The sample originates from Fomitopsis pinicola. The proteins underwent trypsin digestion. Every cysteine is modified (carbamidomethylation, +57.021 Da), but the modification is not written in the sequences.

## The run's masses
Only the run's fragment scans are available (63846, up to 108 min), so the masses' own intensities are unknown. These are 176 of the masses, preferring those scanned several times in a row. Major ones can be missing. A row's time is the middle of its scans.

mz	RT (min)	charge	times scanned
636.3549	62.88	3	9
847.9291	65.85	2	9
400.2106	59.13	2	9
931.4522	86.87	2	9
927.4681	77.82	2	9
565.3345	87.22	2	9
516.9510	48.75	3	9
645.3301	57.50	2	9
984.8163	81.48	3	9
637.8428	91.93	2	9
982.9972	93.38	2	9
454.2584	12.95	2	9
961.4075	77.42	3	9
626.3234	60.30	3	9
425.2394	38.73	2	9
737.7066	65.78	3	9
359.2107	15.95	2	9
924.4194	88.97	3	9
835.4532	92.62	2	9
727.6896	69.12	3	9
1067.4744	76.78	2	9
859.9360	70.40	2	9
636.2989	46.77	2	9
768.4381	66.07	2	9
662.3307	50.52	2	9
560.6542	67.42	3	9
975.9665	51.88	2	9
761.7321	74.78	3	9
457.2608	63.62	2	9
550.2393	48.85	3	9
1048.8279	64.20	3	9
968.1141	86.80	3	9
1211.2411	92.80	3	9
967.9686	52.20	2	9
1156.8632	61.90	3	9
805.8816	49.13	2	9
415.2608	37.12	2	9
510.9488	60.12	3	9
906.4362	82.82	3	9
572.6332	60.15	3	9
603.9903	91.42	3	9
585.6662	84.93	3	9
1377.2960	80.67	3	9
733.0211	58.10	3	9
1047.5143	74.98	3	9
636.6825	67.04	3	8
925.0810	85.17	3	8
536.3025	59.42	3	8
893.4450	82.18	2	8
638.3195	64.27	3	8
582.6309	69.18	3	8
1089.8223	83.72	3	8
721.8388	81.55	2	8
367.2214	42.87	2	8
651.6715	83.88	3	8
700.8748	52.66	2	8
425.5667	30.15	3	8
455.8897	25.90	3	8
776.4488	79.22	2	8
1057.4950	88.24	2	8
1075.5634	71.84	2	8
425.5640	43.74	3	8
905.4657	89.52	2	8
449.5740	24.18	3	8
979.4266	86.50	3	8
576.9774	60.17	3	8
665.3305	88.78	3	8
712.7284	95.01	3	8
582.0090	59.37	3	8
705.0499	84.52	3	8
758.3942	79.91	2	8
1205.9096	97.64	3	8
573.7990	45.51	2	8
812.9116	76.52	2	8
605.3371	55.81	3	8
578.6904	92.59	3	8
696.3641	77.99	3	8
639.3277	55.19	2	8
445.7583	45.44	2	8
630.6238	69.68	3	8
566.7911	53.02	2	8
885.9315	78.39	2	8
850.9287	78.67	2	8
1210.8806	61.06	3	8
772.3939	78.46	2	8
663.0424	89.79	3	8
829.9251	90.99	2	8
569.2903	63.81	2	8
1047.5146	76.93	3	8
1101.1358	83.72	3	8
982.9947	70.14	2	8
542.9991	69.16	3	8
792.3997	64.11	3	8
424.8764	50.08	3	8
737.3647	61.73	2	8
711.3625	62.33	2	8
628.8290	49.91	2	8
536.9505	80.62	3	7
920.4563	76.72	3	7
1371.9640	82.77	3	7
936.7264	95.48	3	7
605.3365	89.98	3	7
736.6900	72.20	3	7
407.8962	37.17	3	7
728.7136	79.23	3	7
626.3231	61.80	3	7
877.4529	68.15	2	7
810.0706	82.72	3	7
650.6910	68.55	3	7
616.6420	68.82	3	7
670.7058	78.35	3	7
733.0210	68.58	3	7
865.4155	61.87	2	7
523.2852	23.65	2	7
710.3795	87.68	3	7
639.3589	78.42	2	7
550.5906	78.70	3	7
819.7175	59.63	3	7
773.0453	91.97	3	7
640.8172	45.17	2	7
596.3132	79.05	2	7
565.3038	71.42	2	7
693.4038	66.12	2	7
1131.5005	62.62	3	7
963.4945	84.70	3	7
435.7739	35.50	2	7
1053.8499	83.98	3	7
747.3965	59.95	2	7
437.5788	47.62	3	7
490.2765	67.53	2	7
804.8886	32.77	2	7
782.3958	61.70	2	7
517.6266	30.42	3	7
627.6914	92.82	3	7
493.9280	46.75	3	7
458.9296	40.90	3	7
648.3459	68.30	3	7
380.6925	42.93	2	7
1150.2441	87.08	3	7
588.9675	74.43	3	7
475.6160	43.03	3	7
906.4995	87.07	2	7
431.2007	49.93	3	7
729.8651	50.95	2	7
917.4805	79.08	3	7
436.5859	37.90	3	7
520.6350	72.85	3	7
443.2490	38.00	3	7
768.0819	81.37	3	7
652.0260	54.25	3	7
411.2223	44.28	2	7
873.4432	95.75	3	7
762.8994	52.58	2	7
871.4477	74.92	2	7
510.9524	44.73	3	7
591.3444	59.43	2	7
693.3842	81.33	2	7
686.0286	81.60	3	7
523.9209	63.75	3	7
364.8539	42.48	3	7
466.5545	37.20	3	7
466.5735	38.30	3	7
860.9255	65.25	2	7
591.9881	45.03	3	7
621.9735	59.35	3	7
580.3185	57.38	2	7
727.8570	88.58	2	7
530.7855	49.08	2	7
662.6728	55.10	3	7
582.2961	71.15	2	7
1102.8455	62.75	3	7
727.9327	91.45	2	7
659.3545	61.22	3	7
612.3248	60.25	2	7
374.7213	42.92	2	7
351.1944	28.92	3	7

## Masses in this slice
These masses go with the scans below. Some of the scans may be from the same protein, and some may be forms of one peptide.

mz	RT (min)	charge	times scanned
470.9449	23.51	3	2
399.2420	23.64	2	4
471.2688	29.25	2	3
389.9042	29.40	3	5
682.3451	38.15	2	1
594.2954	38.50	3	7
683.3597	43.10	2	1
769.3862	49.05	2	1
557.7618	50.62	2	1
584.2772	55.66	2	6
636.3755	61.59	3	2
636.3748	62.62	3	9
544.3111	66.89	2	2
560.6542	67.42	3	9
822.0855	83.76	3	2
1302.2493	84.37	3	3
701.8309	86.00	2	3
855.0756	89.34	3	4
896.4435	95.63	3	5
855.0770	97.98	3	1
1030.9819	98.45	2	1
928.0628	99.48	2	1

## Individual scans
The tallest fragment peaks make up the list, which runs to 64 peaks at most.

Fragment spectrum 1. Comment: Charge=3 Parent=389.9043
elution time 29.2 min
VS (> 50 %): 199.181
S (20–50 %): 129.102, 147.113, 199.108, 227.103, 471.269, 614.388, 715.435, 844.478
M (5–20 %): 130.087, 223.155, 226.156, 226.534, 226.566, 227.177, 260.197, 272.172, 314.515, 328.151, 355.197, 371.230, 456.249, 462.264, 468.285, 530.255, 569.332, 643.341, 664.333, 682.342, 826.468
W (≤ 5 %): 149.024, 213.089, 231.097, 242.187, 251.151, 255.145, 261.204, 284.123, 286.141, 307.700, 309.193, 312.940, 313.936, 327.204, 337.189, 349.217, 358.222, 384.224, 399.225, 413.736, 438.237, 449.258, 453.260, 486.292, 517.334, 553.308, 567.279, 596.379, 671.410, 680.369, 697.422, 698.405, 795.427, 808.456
Interpreted peaks: y1 +K = 147.113, y2 +L = 260.197, y4 +KE = 517.334, y5 +P = 614.388, y5++ = 307.700, y6 +T = 715.435, y6++ = 358.222, y7 +E = 844.478, y8++ +P = 471.269, y8+++ = 314.515, b2 +LI = 227.177, y1-H2O = 129.102, y1-NH3 = 130.087, y2-H2O = 242.187, y3-H2O = 371.230, y5-H2O = 596.379, y6-H2O = 697.422, y6-NH3 = 698.405, y6-H2O++ = 349.217, y7-H2O = 826.468, y7-H2O++ = 413.736, y8-H2O++ = 462.264, a2 = 199.181, int(TP) = 199.108, int(ET-H2O) = 213.089, int(PK) = 226.156, int(PE) = 227.103, int(ET) = 231.097, int(TPK-H2O) = 309.193, int(TPK) = 327.204, int(PET) = 328.151, int(PKE-H2O) = 337.189, int(PKE) = 355.197, int(ETPK) = 456.249, int(PKEL) = 468.285, int(PETPKE) = 682.342
Candidate sequences: {"LIPETPKELK": "99%"}

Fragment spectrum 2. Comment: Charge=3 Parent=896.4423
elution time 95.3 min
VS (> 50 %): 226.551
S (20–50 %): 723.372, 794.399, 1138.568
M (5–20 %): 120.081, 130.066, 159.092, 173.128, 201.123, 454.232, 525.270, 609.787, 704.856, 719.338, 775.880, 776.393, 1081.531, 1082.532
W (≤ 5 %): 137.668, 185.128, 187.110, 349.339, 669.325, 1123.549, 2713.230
Interpreted peaks: y4 = 454.232, y5 +A = 525.270, y7 +PT = 723.372, y8 +A = 794.399, y10 +WT = 1081.531, y11 +G = 1138.568, b2 +LS = 201.123, b10++ = 609.787, y8-H2O = 776.393, a2 = 173.128, int(AL) = 185.128, immonium F = 120.081, immonium W = 159.092, y10 isotope = 1082.532
Candidate sequences: {"LSLDDKHFFDFALGWTAPTAGSYK": "90%"}

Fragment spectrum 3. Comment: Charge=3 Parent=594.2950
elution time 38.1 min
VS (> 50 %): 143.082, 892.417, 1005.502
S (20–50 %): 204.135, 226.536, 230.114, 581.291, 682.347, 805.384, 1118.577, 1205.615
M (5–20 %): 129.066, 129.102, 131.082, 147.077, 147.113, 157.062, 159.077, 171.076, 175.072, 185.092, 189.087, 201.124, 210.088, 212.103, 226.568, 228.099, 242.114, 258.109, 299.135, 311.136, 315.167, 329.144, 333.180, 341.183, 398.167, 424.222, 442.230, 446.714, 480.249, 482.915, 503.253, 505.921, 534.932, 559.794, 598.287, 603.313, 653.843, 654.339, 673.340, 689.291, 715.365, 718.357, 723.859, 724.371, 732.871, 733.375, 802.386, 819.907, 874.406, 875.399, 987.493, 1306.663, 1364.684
Interpreted peaks: y1 +K = 147.113, y2 +G = 204.135, y3 +E = 333.180, y4 +F = 480.249, y5 +T = 581.291, y6 +H = 718.357, y7 +S = 805.384, y8 +S = 892.417, y8++ = 446.714, y9 +I = 1005.502, y9++ = 503.253, y10 +L = 1118.577, y10++ = 559.794, y11 +S = 1205.615, y11++ = 603.313, y12 +T = 1306.663, y12++ = 653.843, y13++ +G = 682.347, y14++ +T = 732.871, y16++ +SS = 819.907, b2 +AA = 143.082, b3 +S = 230.114, y1-H2O = 129.102, y3-H2O = 315.167, y8-H2O = 874.406, y8-NH3 = 875.399, y9-H2O = 987.493, y13-H2O++ = 673.340, y14-H2O++ = 723.859, b3-H2O = 212.103, b4-H2O = 299.135, int(AS-CO) = 131.082, int(SS-CO) = 147.077, int(SS-H2O) = 157.062, int(AS) = 159.077, int(ST-H2O) = 171.076, int(SS) = 175.072, int(ST) = 189.087, int(SL) = 201.124, y12++ isotope = 654.339, y14++ isotope = 733.375
Candidate sequences: {"AASSTGTSLISSHTFEGK": "99%"}

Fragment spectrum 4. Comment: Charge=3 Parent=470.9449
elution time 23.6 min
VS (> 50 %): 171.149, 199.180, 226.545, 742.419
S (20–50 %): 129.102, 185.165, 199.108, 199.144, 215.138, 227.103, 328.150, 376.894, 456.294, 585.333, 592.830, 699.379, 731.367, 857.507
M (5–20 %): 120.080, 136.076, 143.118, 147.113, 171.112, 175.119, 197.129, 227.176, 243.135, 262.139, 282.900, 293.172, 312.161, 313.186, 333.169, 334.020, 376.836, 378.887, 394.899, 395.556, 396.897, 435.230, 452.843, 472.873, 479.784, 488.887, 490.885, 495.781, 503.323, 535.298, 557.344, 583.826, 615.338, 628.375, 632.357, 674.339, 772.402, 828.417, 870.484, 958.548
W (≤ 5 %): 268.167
Against scan 1, the neutral mass is about 243.12 Da heavier. Recurring here: that scan's b2 and y1. Shifted by that mass, divided by the ion's charge: scan 1's y2 to 503.323 (y4 here), y5 to 857.507 (y7 here), y6 to 958.548 (y8 here), y6++ to 479.784 (y8++ here), y8++ to 592.830 (y10++ here).
Interpreted peaks: y1 +K = 147.113, y2 +D = 262.139, y4 +LK = 503.323, y5 +E = 632.357, y7 +PK = 857.507, y8 +T = 958.548, y8++ = 479.784, y10++ +PE = 592.830, y10+++ = 395.556, b2 +LI = 227.176, y1-H2O = 129.102, y5-NH3 = 615.338, y9-H2O++ = 535.298, y10-H2O++ = 583.826, a2 = 199.180, int(PET) = 328.150
Candidate sequences: {"LIPETPKELKDK": "99%"}
Likely also present: VVNATPLAR/2 at m/z 470.78, with y1 = 175.119, b2 = 199.144, b3 = 313.186, y4 = 456.294, y5 = 557.344, y6 = 628.375, y7 = 742.419

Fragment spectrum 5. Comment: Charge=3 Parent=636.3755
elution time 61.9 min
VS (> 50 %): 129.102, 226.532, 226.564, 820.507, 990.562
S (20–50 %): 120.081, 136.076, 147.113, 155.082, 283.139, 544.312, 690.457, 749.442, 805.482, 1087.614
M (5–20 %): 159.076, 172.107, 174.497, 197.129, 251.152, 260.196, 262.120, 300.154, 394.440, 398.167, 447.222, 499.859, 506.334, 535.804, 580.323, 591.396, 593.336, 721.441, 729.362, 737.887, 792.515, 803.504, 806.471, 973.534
Interpreted peaks: y1 +K = 147.113, y2 +I = 260.196, y4 +FV = 506.334, y6 +AL = 690.457, y7 +D = 805.482, y9 +GQ = 990.562, y10 +P = 1087.614, y10++ = 544.312, b5 = 591.396, b8 +SAA = 820.507, y1-H2O = 129.102, y9-NH3 = 973.534, int(PG) = 155.082, int(SA) = 159.076, int(IH) = 251.152, int(PGQ) = 283.139, int(DAL) = 300.154, int(PGQD) = 398.167, int(DALF) = 447.222, immonium F = 120.081
Candidate sequences: {"VKIHISAAPGQDALFVIK": "90%"}

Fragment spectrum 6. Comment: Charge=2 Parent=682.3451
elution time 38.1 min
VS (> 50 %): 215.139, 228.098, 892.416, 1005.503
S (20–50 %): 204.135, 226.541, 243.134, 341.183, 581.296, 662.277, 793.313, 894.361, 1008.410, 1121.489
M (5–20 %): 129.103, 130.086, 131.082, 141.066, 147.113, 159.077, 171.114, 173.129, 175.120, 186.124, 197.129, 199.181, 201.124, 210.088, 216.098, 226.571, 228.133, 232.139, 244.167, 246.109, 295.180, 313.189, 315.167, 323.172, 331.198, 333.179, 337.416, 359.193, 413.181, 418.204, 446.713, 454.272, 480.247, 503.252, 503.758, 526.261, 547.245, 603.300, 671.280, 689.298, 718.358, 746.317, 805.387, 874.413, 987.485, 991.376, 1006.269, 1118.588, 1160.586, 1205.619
Relative to scan 3, this peptide measures about 417.19 Da lighter. The peaks in common include scan 3's y6, y7, y8, y8++, y9, y9++, y10 and y11.
Interpreted peaks: y1 +K = 147.113, y2 +G = 204.135, y3 +E = 333.179, y4 +F = 480.247, y5 +T = 581.296, y6 +H = 718.358, y7 +S = 805.387, y8 +S = 892.416, y8++ = 446.713, y9 +I = 1005.503, y9++ = 503.252, y10 +L = 1118.588, y11 +S = 1205.619, b2 +GT = 159.077, b3 +S = 246.109, b4 +L = 359.193, y1-H2O = 129.103, y1-NH3 = 130.086, y2-H2O = 186.124, y3-H2O = 315.167, y8-H2O = 874.413, y9-H2O = 987.485, b2-H2O = 141.066, b3-H2O = 228.098, b4-H2O = 341.183, b5-H2O = 454.272, a2 = 131.082, a4 = 331.198, int(SL-CO) = 173.129, int(SL) = 201.124, int(SSHT) = 413.181
Candidate sequences: {"GTSLISSHTFEGK": "99%"}

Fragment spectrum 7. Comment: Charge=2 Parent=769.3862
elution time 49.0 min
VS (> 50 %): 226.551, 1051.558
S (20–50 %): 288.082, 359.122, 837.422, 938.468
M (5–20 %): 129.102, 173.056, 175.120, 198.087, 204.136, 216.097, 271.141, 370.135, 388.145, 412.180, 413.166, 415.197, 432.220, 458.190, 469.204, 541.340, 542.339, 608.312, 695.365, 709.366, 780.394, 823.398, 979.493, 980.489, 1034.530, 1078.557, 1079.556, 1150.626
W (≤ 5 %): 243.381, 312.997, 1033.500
Interpreted peaks: y1 +R = 175.120, y6 = 608.312, y7 +T = 709.366, y8 +A = 780.394, y9 +G = 837.422, y10 +T = 938.468, y11 +L = 1051.558, y12 +V = 1150.626, b2 +GD = 173.056, b4 +NT = 388.145, y11-NH3 = 1034.530, b4-H2O = 370.135, b5-H2O = 469.204, int(NT-H2O) = 198.087, int(NT) = 216.097
Candidate sequences: {"GDNTVLTGATGGTAFR": "99%"}

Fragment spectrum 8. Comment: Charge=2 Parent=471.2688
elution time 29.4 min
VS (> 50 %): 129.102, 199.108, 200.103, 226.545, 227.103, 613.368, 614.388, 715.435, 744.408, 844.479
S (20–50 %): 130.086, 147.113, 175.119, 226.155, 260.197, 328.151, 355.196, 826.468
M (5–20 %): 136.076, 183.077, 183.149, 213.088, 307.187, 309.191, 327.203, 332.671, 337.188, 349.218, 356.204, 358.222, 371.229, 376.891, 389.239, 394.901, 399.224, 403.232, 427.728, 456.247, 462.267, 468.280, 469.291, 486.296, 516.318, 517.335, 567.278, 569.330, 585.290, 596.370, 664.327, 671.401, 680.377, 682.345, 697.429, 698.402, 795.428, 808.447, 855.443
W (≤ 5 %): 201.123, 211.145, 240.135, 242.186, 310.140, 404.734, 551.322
Compared with scan 1, this peptide measures about 226.17 Da lighter. The peaks in common include that scan's y1, y2, y4, y5, y6, y6++ and y7.
Interpreted peaks: y1 +K = 147.113, y2 +L = 260.197, y3 +E = 389.239, y4 +K = 517.335, y5 +P = 614.388, y6 +T = 715.435, y6++ = 358.222, y7 +E = 844.479, b2 +PE = 227.103, b3 +T = 328.151, b6 +PKE = 682.345, b7 +L = 795.428, y1-H2O = 129.102, y1-NH3 = 130.086, y2-H2O = 242.186, y3-H2O = 371.229, y6-H2O = 697.429, y6-NH3 = 698.402, y6-H2O++ = 349.218, y7-H2O = 826.468, b3-H2O = 310.140, b6-H2O = 664.327, b6-H2O++ = 332.671, a2 = 199.108, precursor-H2O++ = 462.267, int(PK) = 226.155, int(TPK-H2O) = 309.191, int(TPK) = 327.203, int(PKE-H2O) = 337.188, int(PKE) = 355.196, int(ETPK) = 456.247, int(PKEL) = 468.280
Candidate sequences: {"PETPKELK": "99%"}

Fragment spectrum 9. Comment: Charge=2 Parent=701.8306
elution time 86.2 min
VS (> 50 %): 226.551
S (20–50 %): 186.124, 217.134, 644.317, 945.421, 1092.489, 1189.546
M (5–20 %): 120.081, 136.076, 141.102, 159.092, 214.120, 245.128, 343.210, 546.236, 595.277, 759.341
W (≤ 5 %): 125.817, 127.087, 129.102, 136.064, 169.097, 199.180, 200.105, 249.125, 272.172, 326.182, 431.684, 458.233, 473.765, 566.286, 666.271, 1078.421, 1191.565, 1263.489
Interpreted peaks: y2 +PR = 272.172, y3 +A = 343.210, y8 = 1092.489, y9 +P = 1189.546, y9++ = 595.277, b2 +NV = 214.120, b4 +PF = 458.233, b5 +W = 644.317, b6 +D = 759.341, b7 +W = 945.421, y3-NH3 = 326.182, a2 = 186.124, int(AP-CO) = 141.102, int(AP) = 169.097, int(PF-CO) = 217.134, int(PF) = 245.128, int(PFWD) = 546.236, immonium F = 120.081, immonium W = 159.092
Candidate sequences: {"NVPFWDWDAPR": "99%"}

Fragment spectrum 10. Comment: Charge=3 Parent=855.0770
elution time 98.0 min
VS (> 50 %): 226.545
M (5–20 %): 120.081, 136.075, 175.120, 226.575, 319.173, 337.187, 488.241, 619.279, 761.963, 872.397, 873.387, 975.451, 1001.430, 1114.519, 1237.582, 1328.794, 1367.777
Interpreted peaks: y1 +R = 175.120, y3 +SG = 319.173, y8 = 872.397, y9 +E = 1001.430, y10 +L = 1114.519, b8 = 975.451, b8++ = 488.241, b10++ +FD = 619.279, immonium F = 120.081
Candidate sequences: {"CTIKNETQFDVLLEGSFFDSGR": "90%"}

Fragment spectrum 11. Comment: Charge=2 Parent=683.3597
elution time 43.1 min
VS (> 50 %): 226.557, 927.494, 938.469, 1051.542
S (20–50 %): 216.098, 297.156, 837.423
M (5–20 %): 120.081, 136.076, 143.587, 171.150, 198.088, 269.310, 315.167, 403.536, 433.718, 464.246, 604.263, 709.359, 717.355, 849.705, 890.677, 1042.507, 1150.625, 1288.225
Compared with scan 7, the neutral mass is about 172.05 Da lighter. Recurring here: scan 7's y7, y9, y10 and y12. Shifted by that mass: that scan's b4 to 216.098 (b2 here).
Interpreted peaks: y7 = 709.359, y9 +GA = 837.423, y10 +T = 938.469, y12 +VL = 1150.625, b2 +NT = 216.098, b3 +V = 315.167, b2-H2O = 198.088, b3-H2O = 297.156, immonium F = 120.081
Candidate sequences: {"NTVLTGATGGTAFR": "90%"}

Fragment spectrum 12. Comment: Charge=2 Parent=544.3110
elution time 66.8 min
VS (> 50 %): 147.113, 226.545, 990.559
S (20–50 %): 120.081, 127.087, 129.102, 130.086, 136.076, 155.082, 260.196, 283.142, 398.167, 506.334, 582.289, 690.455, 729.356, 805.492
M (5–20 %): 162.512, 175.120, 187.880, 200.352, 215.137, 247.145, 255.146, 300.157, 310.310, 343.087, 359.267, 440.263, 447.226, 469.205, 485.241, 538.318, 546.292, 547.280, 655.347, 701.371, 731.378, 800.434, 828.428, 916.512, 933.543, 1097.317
Relative to scan 5, this peptide measures about 819.50 Da lighter. The peaks in common include that scan's y1, y2, y4, y6, y7 and y9.
Interpreted peaks: y1 +K = 147.113, y2 +I = 260.196, y3 +V = 359.267, y4 +F = 506.334, y6 +AL = 690.455, y7 +D = 805.492, y8 +Q = 933.543, y9 +G = 990.559, b2 +PG = 155.082, b3 +Q = 283.142, b4 +D = 398.167, b5 +A = 469.205, b6 +L = 582.289, b7 +F = 729.356, b8 +V = 828.428, y1-H2O = 129.102, y1-NH3 = 130.086, y8-NH3 = 916.512, a2 = 127.087, a3 = 255.146, a8 = 800.434, int(FV) = 247.145, int(DAL) = 300.157, int(DALF) = 447.226, immonium F = 120.081
Candidate sequences: {"PGQDALFVIK": "99%"}

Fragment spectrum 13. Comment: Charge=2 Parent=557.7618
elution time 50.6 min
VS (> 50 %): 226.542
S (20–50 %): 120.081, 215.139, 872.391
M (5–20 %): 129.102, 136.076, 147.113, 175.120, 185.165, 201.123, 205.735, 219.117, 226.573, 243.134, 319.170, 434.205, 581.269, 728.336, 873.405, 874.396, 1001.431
Against scan 10, the neutral mass is about 1448.70 Da lighter. Shared peaks include that scan's y1, y3, y8 and y9.
Interpreted peaks: y1 +R = 175.120, y3 +SG = 319.170, y4 +D = 434.205, y5 +F = 581.269, y6 +F = 728.336, y8 +GS = 872.391, y9 +E = 1001.431, b2 +LE = 243.134, a2 = 215.139, immonium F = 120.081
Candidate sequences: {"LEGSFFDSGR": "99%"}

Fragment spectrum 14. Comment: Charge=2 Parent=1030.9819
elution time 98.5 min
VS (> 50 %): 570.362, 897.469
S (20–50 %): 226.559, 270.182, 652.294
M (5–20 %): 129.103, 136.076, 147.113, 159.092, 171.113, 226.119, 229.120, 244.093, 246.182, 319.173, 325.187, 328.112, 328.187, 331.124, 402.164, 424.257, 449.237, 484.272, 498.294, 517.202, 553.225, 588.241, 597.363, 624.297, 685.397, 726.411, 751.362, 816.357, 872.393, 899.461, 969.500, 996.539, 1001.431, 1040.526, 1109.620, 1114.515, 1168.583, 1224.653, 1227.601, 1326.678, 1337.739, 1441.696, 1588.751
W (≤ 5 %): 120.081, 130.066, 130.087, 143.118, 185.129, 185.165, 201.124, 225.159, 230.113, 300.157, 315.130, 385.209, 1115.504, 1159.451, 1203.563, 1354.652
Against scan 10, the neutral mass is about 502.26 Da lighter. Recurring here: scan 10's y3, y8, y9 and y10.
Interpreted peaks: y3 +SGR = 319.173, y8 = 872.393, y9 +E = 1001.431, y10 +L = 1114.515, y11 +L = 1227.601, y12 +V = 1326.678, y13 +D = 1441.696, y14 +F = 1588.751, b2 +NE = 244.093, b3-NH3 = 328.112, b7-H2O = 816.357, immonium F = 120.081
Candidate sequences: {"NETQFDVLLEGSFFDSGR": "99%"}
Likely also present: GLVLDVEGDAAQWSDQAIDLVPDDPQVVK/3 at m/z 1031.52, with y1 = 147.113, b2 = 171.113, y2 = 246.182, b3 = 270.182, b5 = 498.294, y5 = 570.362, b6 = 597.363, y8 = 897.469, y9 = 996.539, b11 = 1040.526, y10 = 1109.620, b12 = 1168.583, y11 = 1224.653, y12 = 1337.739

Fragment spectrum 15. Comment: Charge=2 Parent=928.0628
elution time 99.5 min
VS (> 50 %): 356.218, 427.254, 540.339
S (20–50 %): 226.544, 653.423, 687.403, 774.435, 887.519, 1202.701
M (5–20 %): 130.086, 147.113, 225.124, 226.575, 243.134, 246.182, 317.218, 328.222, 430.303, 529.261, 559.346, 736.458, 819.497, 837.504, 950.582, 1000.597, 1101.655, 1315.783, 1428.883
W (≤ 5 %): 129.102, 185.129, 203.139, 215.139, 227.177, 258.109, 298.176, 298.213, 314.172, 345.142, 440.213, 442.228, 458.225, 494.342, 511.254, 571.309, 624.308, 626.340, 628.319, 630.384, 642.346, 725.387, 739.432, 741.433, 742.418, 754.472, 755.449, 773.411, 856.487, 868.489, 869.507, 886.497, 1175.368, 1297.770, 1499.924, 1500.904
Interpreted peaks: y1 +K = 147.113, y2 +V = 246.182, y3 +A = 317.218, y4 +L = 430.303, y5 +E = 559.346, y6 +A = 630.384, y7 +G = 687.403, y8 +S = 774.435, y9 +I = 887.519, y10 +I = 1000.597, y11 +T = 1101.655, y12 +T = 1202.701, y13 +L = 1315.783, b2 +(+42.01)-SI = 243.134, b3 +I = 356.218, b4 +A = 427.254, b5 +I = 540.339, b6 +L = 653.423, b7 +T = 754.472, y1-H2O = 129.102, y1-NH3 = 130.086, y9-H2O = 869.507, y13-H2O = 1297.770, b2-H2O = 225.124, b7-H2O = 736.458, b8-H2O = 837.504, a2 = 215.139, a3 = 328.222, int(IA) = 185.129, int(II) = 227.177, int(GAE) = 258.109, int(IIA) = 298.213, int(AEL) = 314.172, int(SGAE) = 345.142
Candidate sequences: {"(+42.01)-SIIAILTTIISGAELAVK": "99%"}

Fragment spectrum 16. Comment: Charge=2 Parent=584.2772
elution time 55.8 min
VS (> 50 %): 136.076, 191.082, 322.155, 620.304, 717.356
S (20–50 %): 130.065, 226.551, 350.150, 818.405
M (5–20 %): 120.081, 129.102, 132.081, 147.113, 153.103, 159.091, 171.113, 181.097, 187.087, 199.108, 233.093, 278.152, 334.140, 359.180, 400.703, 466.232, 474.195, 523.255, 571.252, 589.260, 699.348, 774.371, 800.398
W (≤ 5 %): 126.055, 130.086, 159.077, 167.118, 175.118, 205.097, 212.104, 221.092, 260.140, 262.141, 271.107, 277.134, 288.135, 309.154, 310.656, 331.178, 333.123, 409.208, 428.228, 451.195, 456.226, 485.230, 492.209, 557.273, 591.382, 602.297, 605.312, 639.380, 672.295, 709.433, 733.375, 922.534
Interpreted peaks: y1 +K = 147.113, y2 +D = 262.141, y3 +F = 409.208, y4 +G = 466.232, y5 +G = 523.255, y6 +P = 620.304, y6++ = 310.656, y7 +P = 717.356, y7++ = 359.180, y8 +T = 818.405, b2 +YW = 350.150, b3 +T = 451.195, y1-H2O = 129.102, y1-NH3 = 130.086, y6-H2O = 602.297, y7-H2O = 699.348, y8-H2O = 800.398, y8-H2O++ = 400.703, a2 = 322.155, int(TP-CO) = 171.113, int(TP-H2O) = 181.097, int(TP) = 199.108, int(GF) = 205.097, int(PGG) = 212.104, int(WT-CO) = 260.140, int(WT) = 288.135, int(PPGG) = 309.154, int(PPGGF) = 456.226, int(PGGFD) = 474.195, int(PPGGFD) = 571.252, immonium F = 120.081, immonium Y = 136.076, immonium W = 159.091
Candidate sequences: {"YWTPPGGFDK": "99%"}

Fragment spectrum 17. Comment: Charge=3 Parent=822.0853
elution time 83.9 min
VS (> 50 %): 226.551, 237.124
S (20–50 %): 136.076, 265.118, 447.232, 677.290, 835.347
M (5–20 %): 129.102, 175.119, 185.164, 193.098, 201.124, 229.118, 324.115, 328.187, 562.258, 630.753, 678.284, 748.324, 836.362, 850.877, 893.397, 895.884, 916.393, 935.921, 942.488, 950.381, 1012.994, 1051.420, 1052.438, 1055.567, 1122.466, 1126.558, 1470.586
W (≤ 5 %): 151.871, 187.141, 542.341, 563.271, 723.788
Interpreted peaks: none
Candidate sequences: no confident match

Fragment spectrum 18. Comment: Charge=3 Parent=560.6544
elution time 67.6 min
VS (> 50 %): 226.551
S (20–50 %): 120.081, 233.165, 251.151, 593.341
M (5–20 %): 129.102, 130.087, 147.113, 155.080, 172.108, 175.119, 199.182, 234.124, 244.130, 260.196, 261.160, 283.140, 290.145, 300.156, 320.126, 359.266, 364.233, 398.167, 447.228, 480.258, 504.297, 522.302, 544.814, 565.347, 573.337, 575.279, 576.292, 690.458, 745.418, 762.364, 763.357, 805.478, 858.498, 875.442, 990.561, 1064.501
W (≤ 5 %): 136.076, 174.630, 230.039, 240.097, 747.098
Compared with scan 5, the neutral mass is about 227.16 Da lighter. Shared peaks include that scan's y1, y2, y6, y7 and y9. Shifted by that mass: that scan's b5 to 364.233 (b3 here), b8 to 593.341 (b6 here).
Interpreted peaks: y1 +K = 147.113, y2 +I = 260.196, y3 +V = 359.266, y6 +ALF = 690.458, y7 +D = 805.478, y9 +GQ = 990.561, b2 +IH = 251.151, b3 +I = 364.233, b5 +SA = 522.302, b6 +A = 593.341, y1-H2O = 129.102, y1-NH3 = 130.087, b5-H2O = 504.297, a6 = 565.347, int(PGQ) = 283.140, int(DAL) = 300.156, int(PGQD) = 398.167, immonium F = 120.081
Candidate sequences: {"IHISAAPGQDALFVIK": "99%"}

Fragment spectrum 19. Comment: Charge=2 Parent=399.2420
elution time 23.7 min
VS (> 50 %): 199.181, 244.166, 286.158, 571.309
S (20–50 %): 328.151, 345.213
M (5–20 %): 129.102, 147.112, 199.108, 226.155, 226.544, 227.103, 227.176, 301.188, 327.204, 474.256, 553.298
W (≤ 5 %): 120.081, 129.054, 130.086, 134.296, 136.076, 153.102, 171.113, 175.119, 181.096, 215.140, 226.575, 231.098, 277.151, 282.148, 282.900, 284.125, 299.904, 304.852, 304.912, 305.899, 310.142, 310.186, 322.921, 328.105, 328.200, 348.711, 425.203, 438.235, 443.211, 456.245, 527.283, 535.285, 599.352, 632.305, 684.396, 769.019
Relative to scan 1, the neutral mass is about 370.22 Da lighter. Shared peaks include scan 1's b2 and y1. Shifted by that mass, divided by the ion's charge: scan 1's y5 to 244.166 (y2 here), y6 to 345.213 (y3 here), y7 to 474.256 (y4 here), y8++ to 286.158 (y5++ here).
Interpreted peaks: y1 +K = 147.112, y2 +P = 244.166, y3 +T = 345.213, y4 +E = 474.256, y5 +P = 571.309, y5++ = 286.158, y6 +I = 684.396, b2 +LI = 227.176, y1-H2O = 129.102, y1-NH3 = 130.086, y2-H2O = 226.155, y3-H2O = 327.204, y4-H2O = 456.245, y5-H2O = 553.298, y5-H2O++ = 277.151, a2 = 199.181, int(TP-CO) = 171.113, int(TP-H2O) = 181.096, int(TP) = 199.108, int(PE) = 227.103, int(ET) = 231.098, int(PET-H2O) = 310.142, int(PET) = 328.151, int(PETP) = 425.203
Candidate sequences: {"LIPETPK": "99%"}

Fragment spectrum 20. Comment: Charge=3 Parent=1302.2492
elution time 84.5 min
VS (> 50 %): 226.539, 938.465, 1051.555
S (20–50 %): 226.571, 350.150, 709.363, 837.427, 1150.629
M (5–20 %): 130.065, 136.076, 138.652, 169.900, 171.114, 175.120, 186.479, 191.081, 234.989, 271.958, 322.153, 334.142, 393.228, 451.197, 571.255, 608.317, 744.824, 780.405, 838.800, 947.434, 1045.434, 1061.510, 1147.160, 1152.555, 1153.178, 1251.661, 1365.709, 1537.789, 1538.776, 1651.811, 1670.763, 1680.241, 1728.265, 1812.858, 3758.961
Compared with scan 7, this peptide measures about 2366.97 Da heavier. Recurring here: scan 7's y1, y6, y7, y8, y9, y10, y11 and y12.
Interpreted peaks: y1 +R = 175.120, y3 +AF = 393.228, y6 +GGT = 608.317, y7 +T = 709.363, y8 +A = 780.405, y9 +G = 837.427, y10 +T = 938.465, y11 +L = 1051.555, y12 +V = 1150.629, y13 +T = 1251.661, y14 +N = 1365.709, y16 +GD = 1537.789, y17 +N = 1651.811, b2 +YW = 350.150, b3 +T = 451.197, y32-NH3++ = 1670.763, a2 = 322.153, int(PPGGFD) = 571.255, immonium Y = 136.076
Candidate sequences: {"YWTPPGGFDKFSQSTFSCCNGDNTVLTGATGGTAFR": "90%"}

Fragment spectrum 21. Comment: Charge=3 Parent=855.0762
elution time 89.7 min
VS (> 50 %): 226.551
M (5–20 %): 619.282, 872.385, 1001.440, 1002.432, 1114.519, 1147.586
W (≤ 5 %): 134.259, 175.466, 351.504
The same precursor as scan 10, but 8 min earlier. Shared peaks include scan 10's b10++, y8, y9 and y10.
Interpreted peaks: y8 = 872.385, y9 +E = 1001.440, y10 +L = 1114.519, b10++ = 619.282
Candidate sequences: {"CTIKNETQFDVLLEGSFFDSGR": "60%", "none of these": "40%"}

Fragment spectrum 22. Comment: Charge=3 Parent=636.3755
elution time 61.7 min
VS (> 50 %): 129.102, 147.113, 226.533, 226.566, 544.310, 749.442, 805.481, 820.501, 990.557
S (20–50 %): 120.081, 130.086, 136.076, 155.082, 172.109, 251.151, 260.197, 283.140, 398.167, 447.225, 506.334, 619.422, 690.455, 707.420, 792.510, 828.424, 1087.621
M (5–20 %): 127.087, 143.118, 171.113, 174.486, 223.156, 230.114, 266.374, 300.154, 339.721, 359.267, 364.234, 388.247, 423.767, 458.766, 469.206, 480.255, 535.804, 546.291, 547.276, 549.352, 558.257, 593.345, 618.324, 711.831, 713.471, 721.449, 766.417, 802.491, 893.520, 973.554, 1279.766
Same precursor as scan 5 and at about the same time. Shared peaks include that scan's y1, y2, y4, y6, y7, y9, y10 and y10++.
Interpreted peaks: y1 +K = 147.113, y2 +I = 260.197, y3 +V = 359.267, y4 +F = 506.334, y5 +L = 619.422, y6 +A = 690.455, y7 +D = 805.481, y9 +GQ = 990.557, y10 +P = 1087.621, y10++ = 544.310, b6++ = 339.721, b8 +AA = 820.501, y1-H2O = 129.102, y1-NH3 = 130.086, y8-NH3++ = 458.766, y10-NH3++ = 535.804, b8-H2O = 802.491, b15-NH3++ = 766.417, a8 = 792.510, int(PG-CO) = 127.087, int(PG) = 155.082, int(IH-CO) = 223.156, int(SAA) = 230.114, int(IH) = 251.151, int(PGQ) = 283.140, int(DAL) = 300.154, int(IHI) = 364.234, int(PGQD) = 398.167, int(DALF) = 447.225, int(PGQDA) = 469.206, immonium F = 120.081
Candidate sequences: {"VKIHISAAPGQDALFVIK": "99%"}

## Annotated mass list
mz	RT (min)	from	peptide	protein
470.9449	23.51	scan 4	LIPETPKELKDK	Uncharacterized protein (S8EDJ6)
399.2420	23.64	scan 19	LIPETPK	Uncharacterized protein (S8EDJ6)
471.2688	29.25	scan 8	PETPKELK	Uncharacterized protein (S8EDJ6)
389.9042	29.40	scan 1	LIPETPKELK	Uncharacterized protein (S8EDJ6)
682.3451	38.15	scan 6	GTSLISSHTFEGK	Uncharacterized protein (S8EDJ6)
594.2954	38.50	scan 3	AASSTGTSLISSHTFEGK	Uncharacterized protein (S8EDJ6)
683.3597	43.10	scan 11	NTVLTGATGGTAFR	Uncharacterized protein (S8EDJ6)
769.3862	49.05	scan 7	GDNTVLTGATGGTAFR	Uncharacterized protein (S8EDJ6)
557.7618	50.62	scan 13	LEGSFFDSGR	Uncharacterized protein (S8EDJ6)
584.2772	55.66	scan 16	YWTPPGGFDK	Uncharacterized protein (S8EDJ6)
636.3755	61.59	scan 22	VKIHISAAPGQDALFVIK	Uncharacterized protein (S8EDJ6)
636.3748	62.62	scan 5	VKIHISAAPGQDALFVIK	Uncharacterized protein (S8EDJ6)
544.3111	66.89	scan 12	PGQDALFVIK	Uncharacterized protein (S8EDJ6)
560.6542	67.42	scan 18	IHISAAPGQDALFVIK	Uncharacterized protein (S8EDJ6)
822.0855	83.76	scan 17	unknown	-
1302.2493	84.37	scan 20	YWTPPGGFDKFSQSTFSCCNGDNTVLTGATGGTAFR	Uncharacterized protein (S8EDJ6)
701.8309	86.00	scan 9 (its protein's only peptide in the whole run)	NVPFWDWDAPR	Isocitrate lyase (A0A165LMX5) (rests on one peptide)
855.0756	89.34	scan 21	CTIKNETQFDVLLEGSFFDSGR (uncertain)	Uncharacterized protein (S8EDJ6), if the peptide is right
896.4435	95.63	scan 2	LSLDDKHFFDFALGWTAPTAGSYK	Uncharacterized protein (S8EDJ6)
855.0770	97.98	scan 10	CTIKNETQFDVLLEGSFFDSGR	Uncharacterized protein (S8EDJ6)
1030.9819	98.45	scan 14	NETQFDVLLEGSFFDSGR	Uncharacterized protein (S8EDJ6)
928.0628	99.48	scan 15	(+42.01)-SIIAILTTIISGAELAVK	Uncharacterized protein (S8EDJ6)

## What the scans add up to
- Scans 1, 2, 3, 4, 5, 6, 7, 8, 10, 11, 12, 13, 14, 15, 16, 18, 19, 20 and 22: 18 peptides of Uncharacterized protein (FOMPIDRAFT_1023367, S8EDJ6, Fomitopsis schrenkii). These scans cover residues 2-19, 27-38, 44-125, 140-157 and 162-179 of its 186 residues. Scan 21 may belong here too.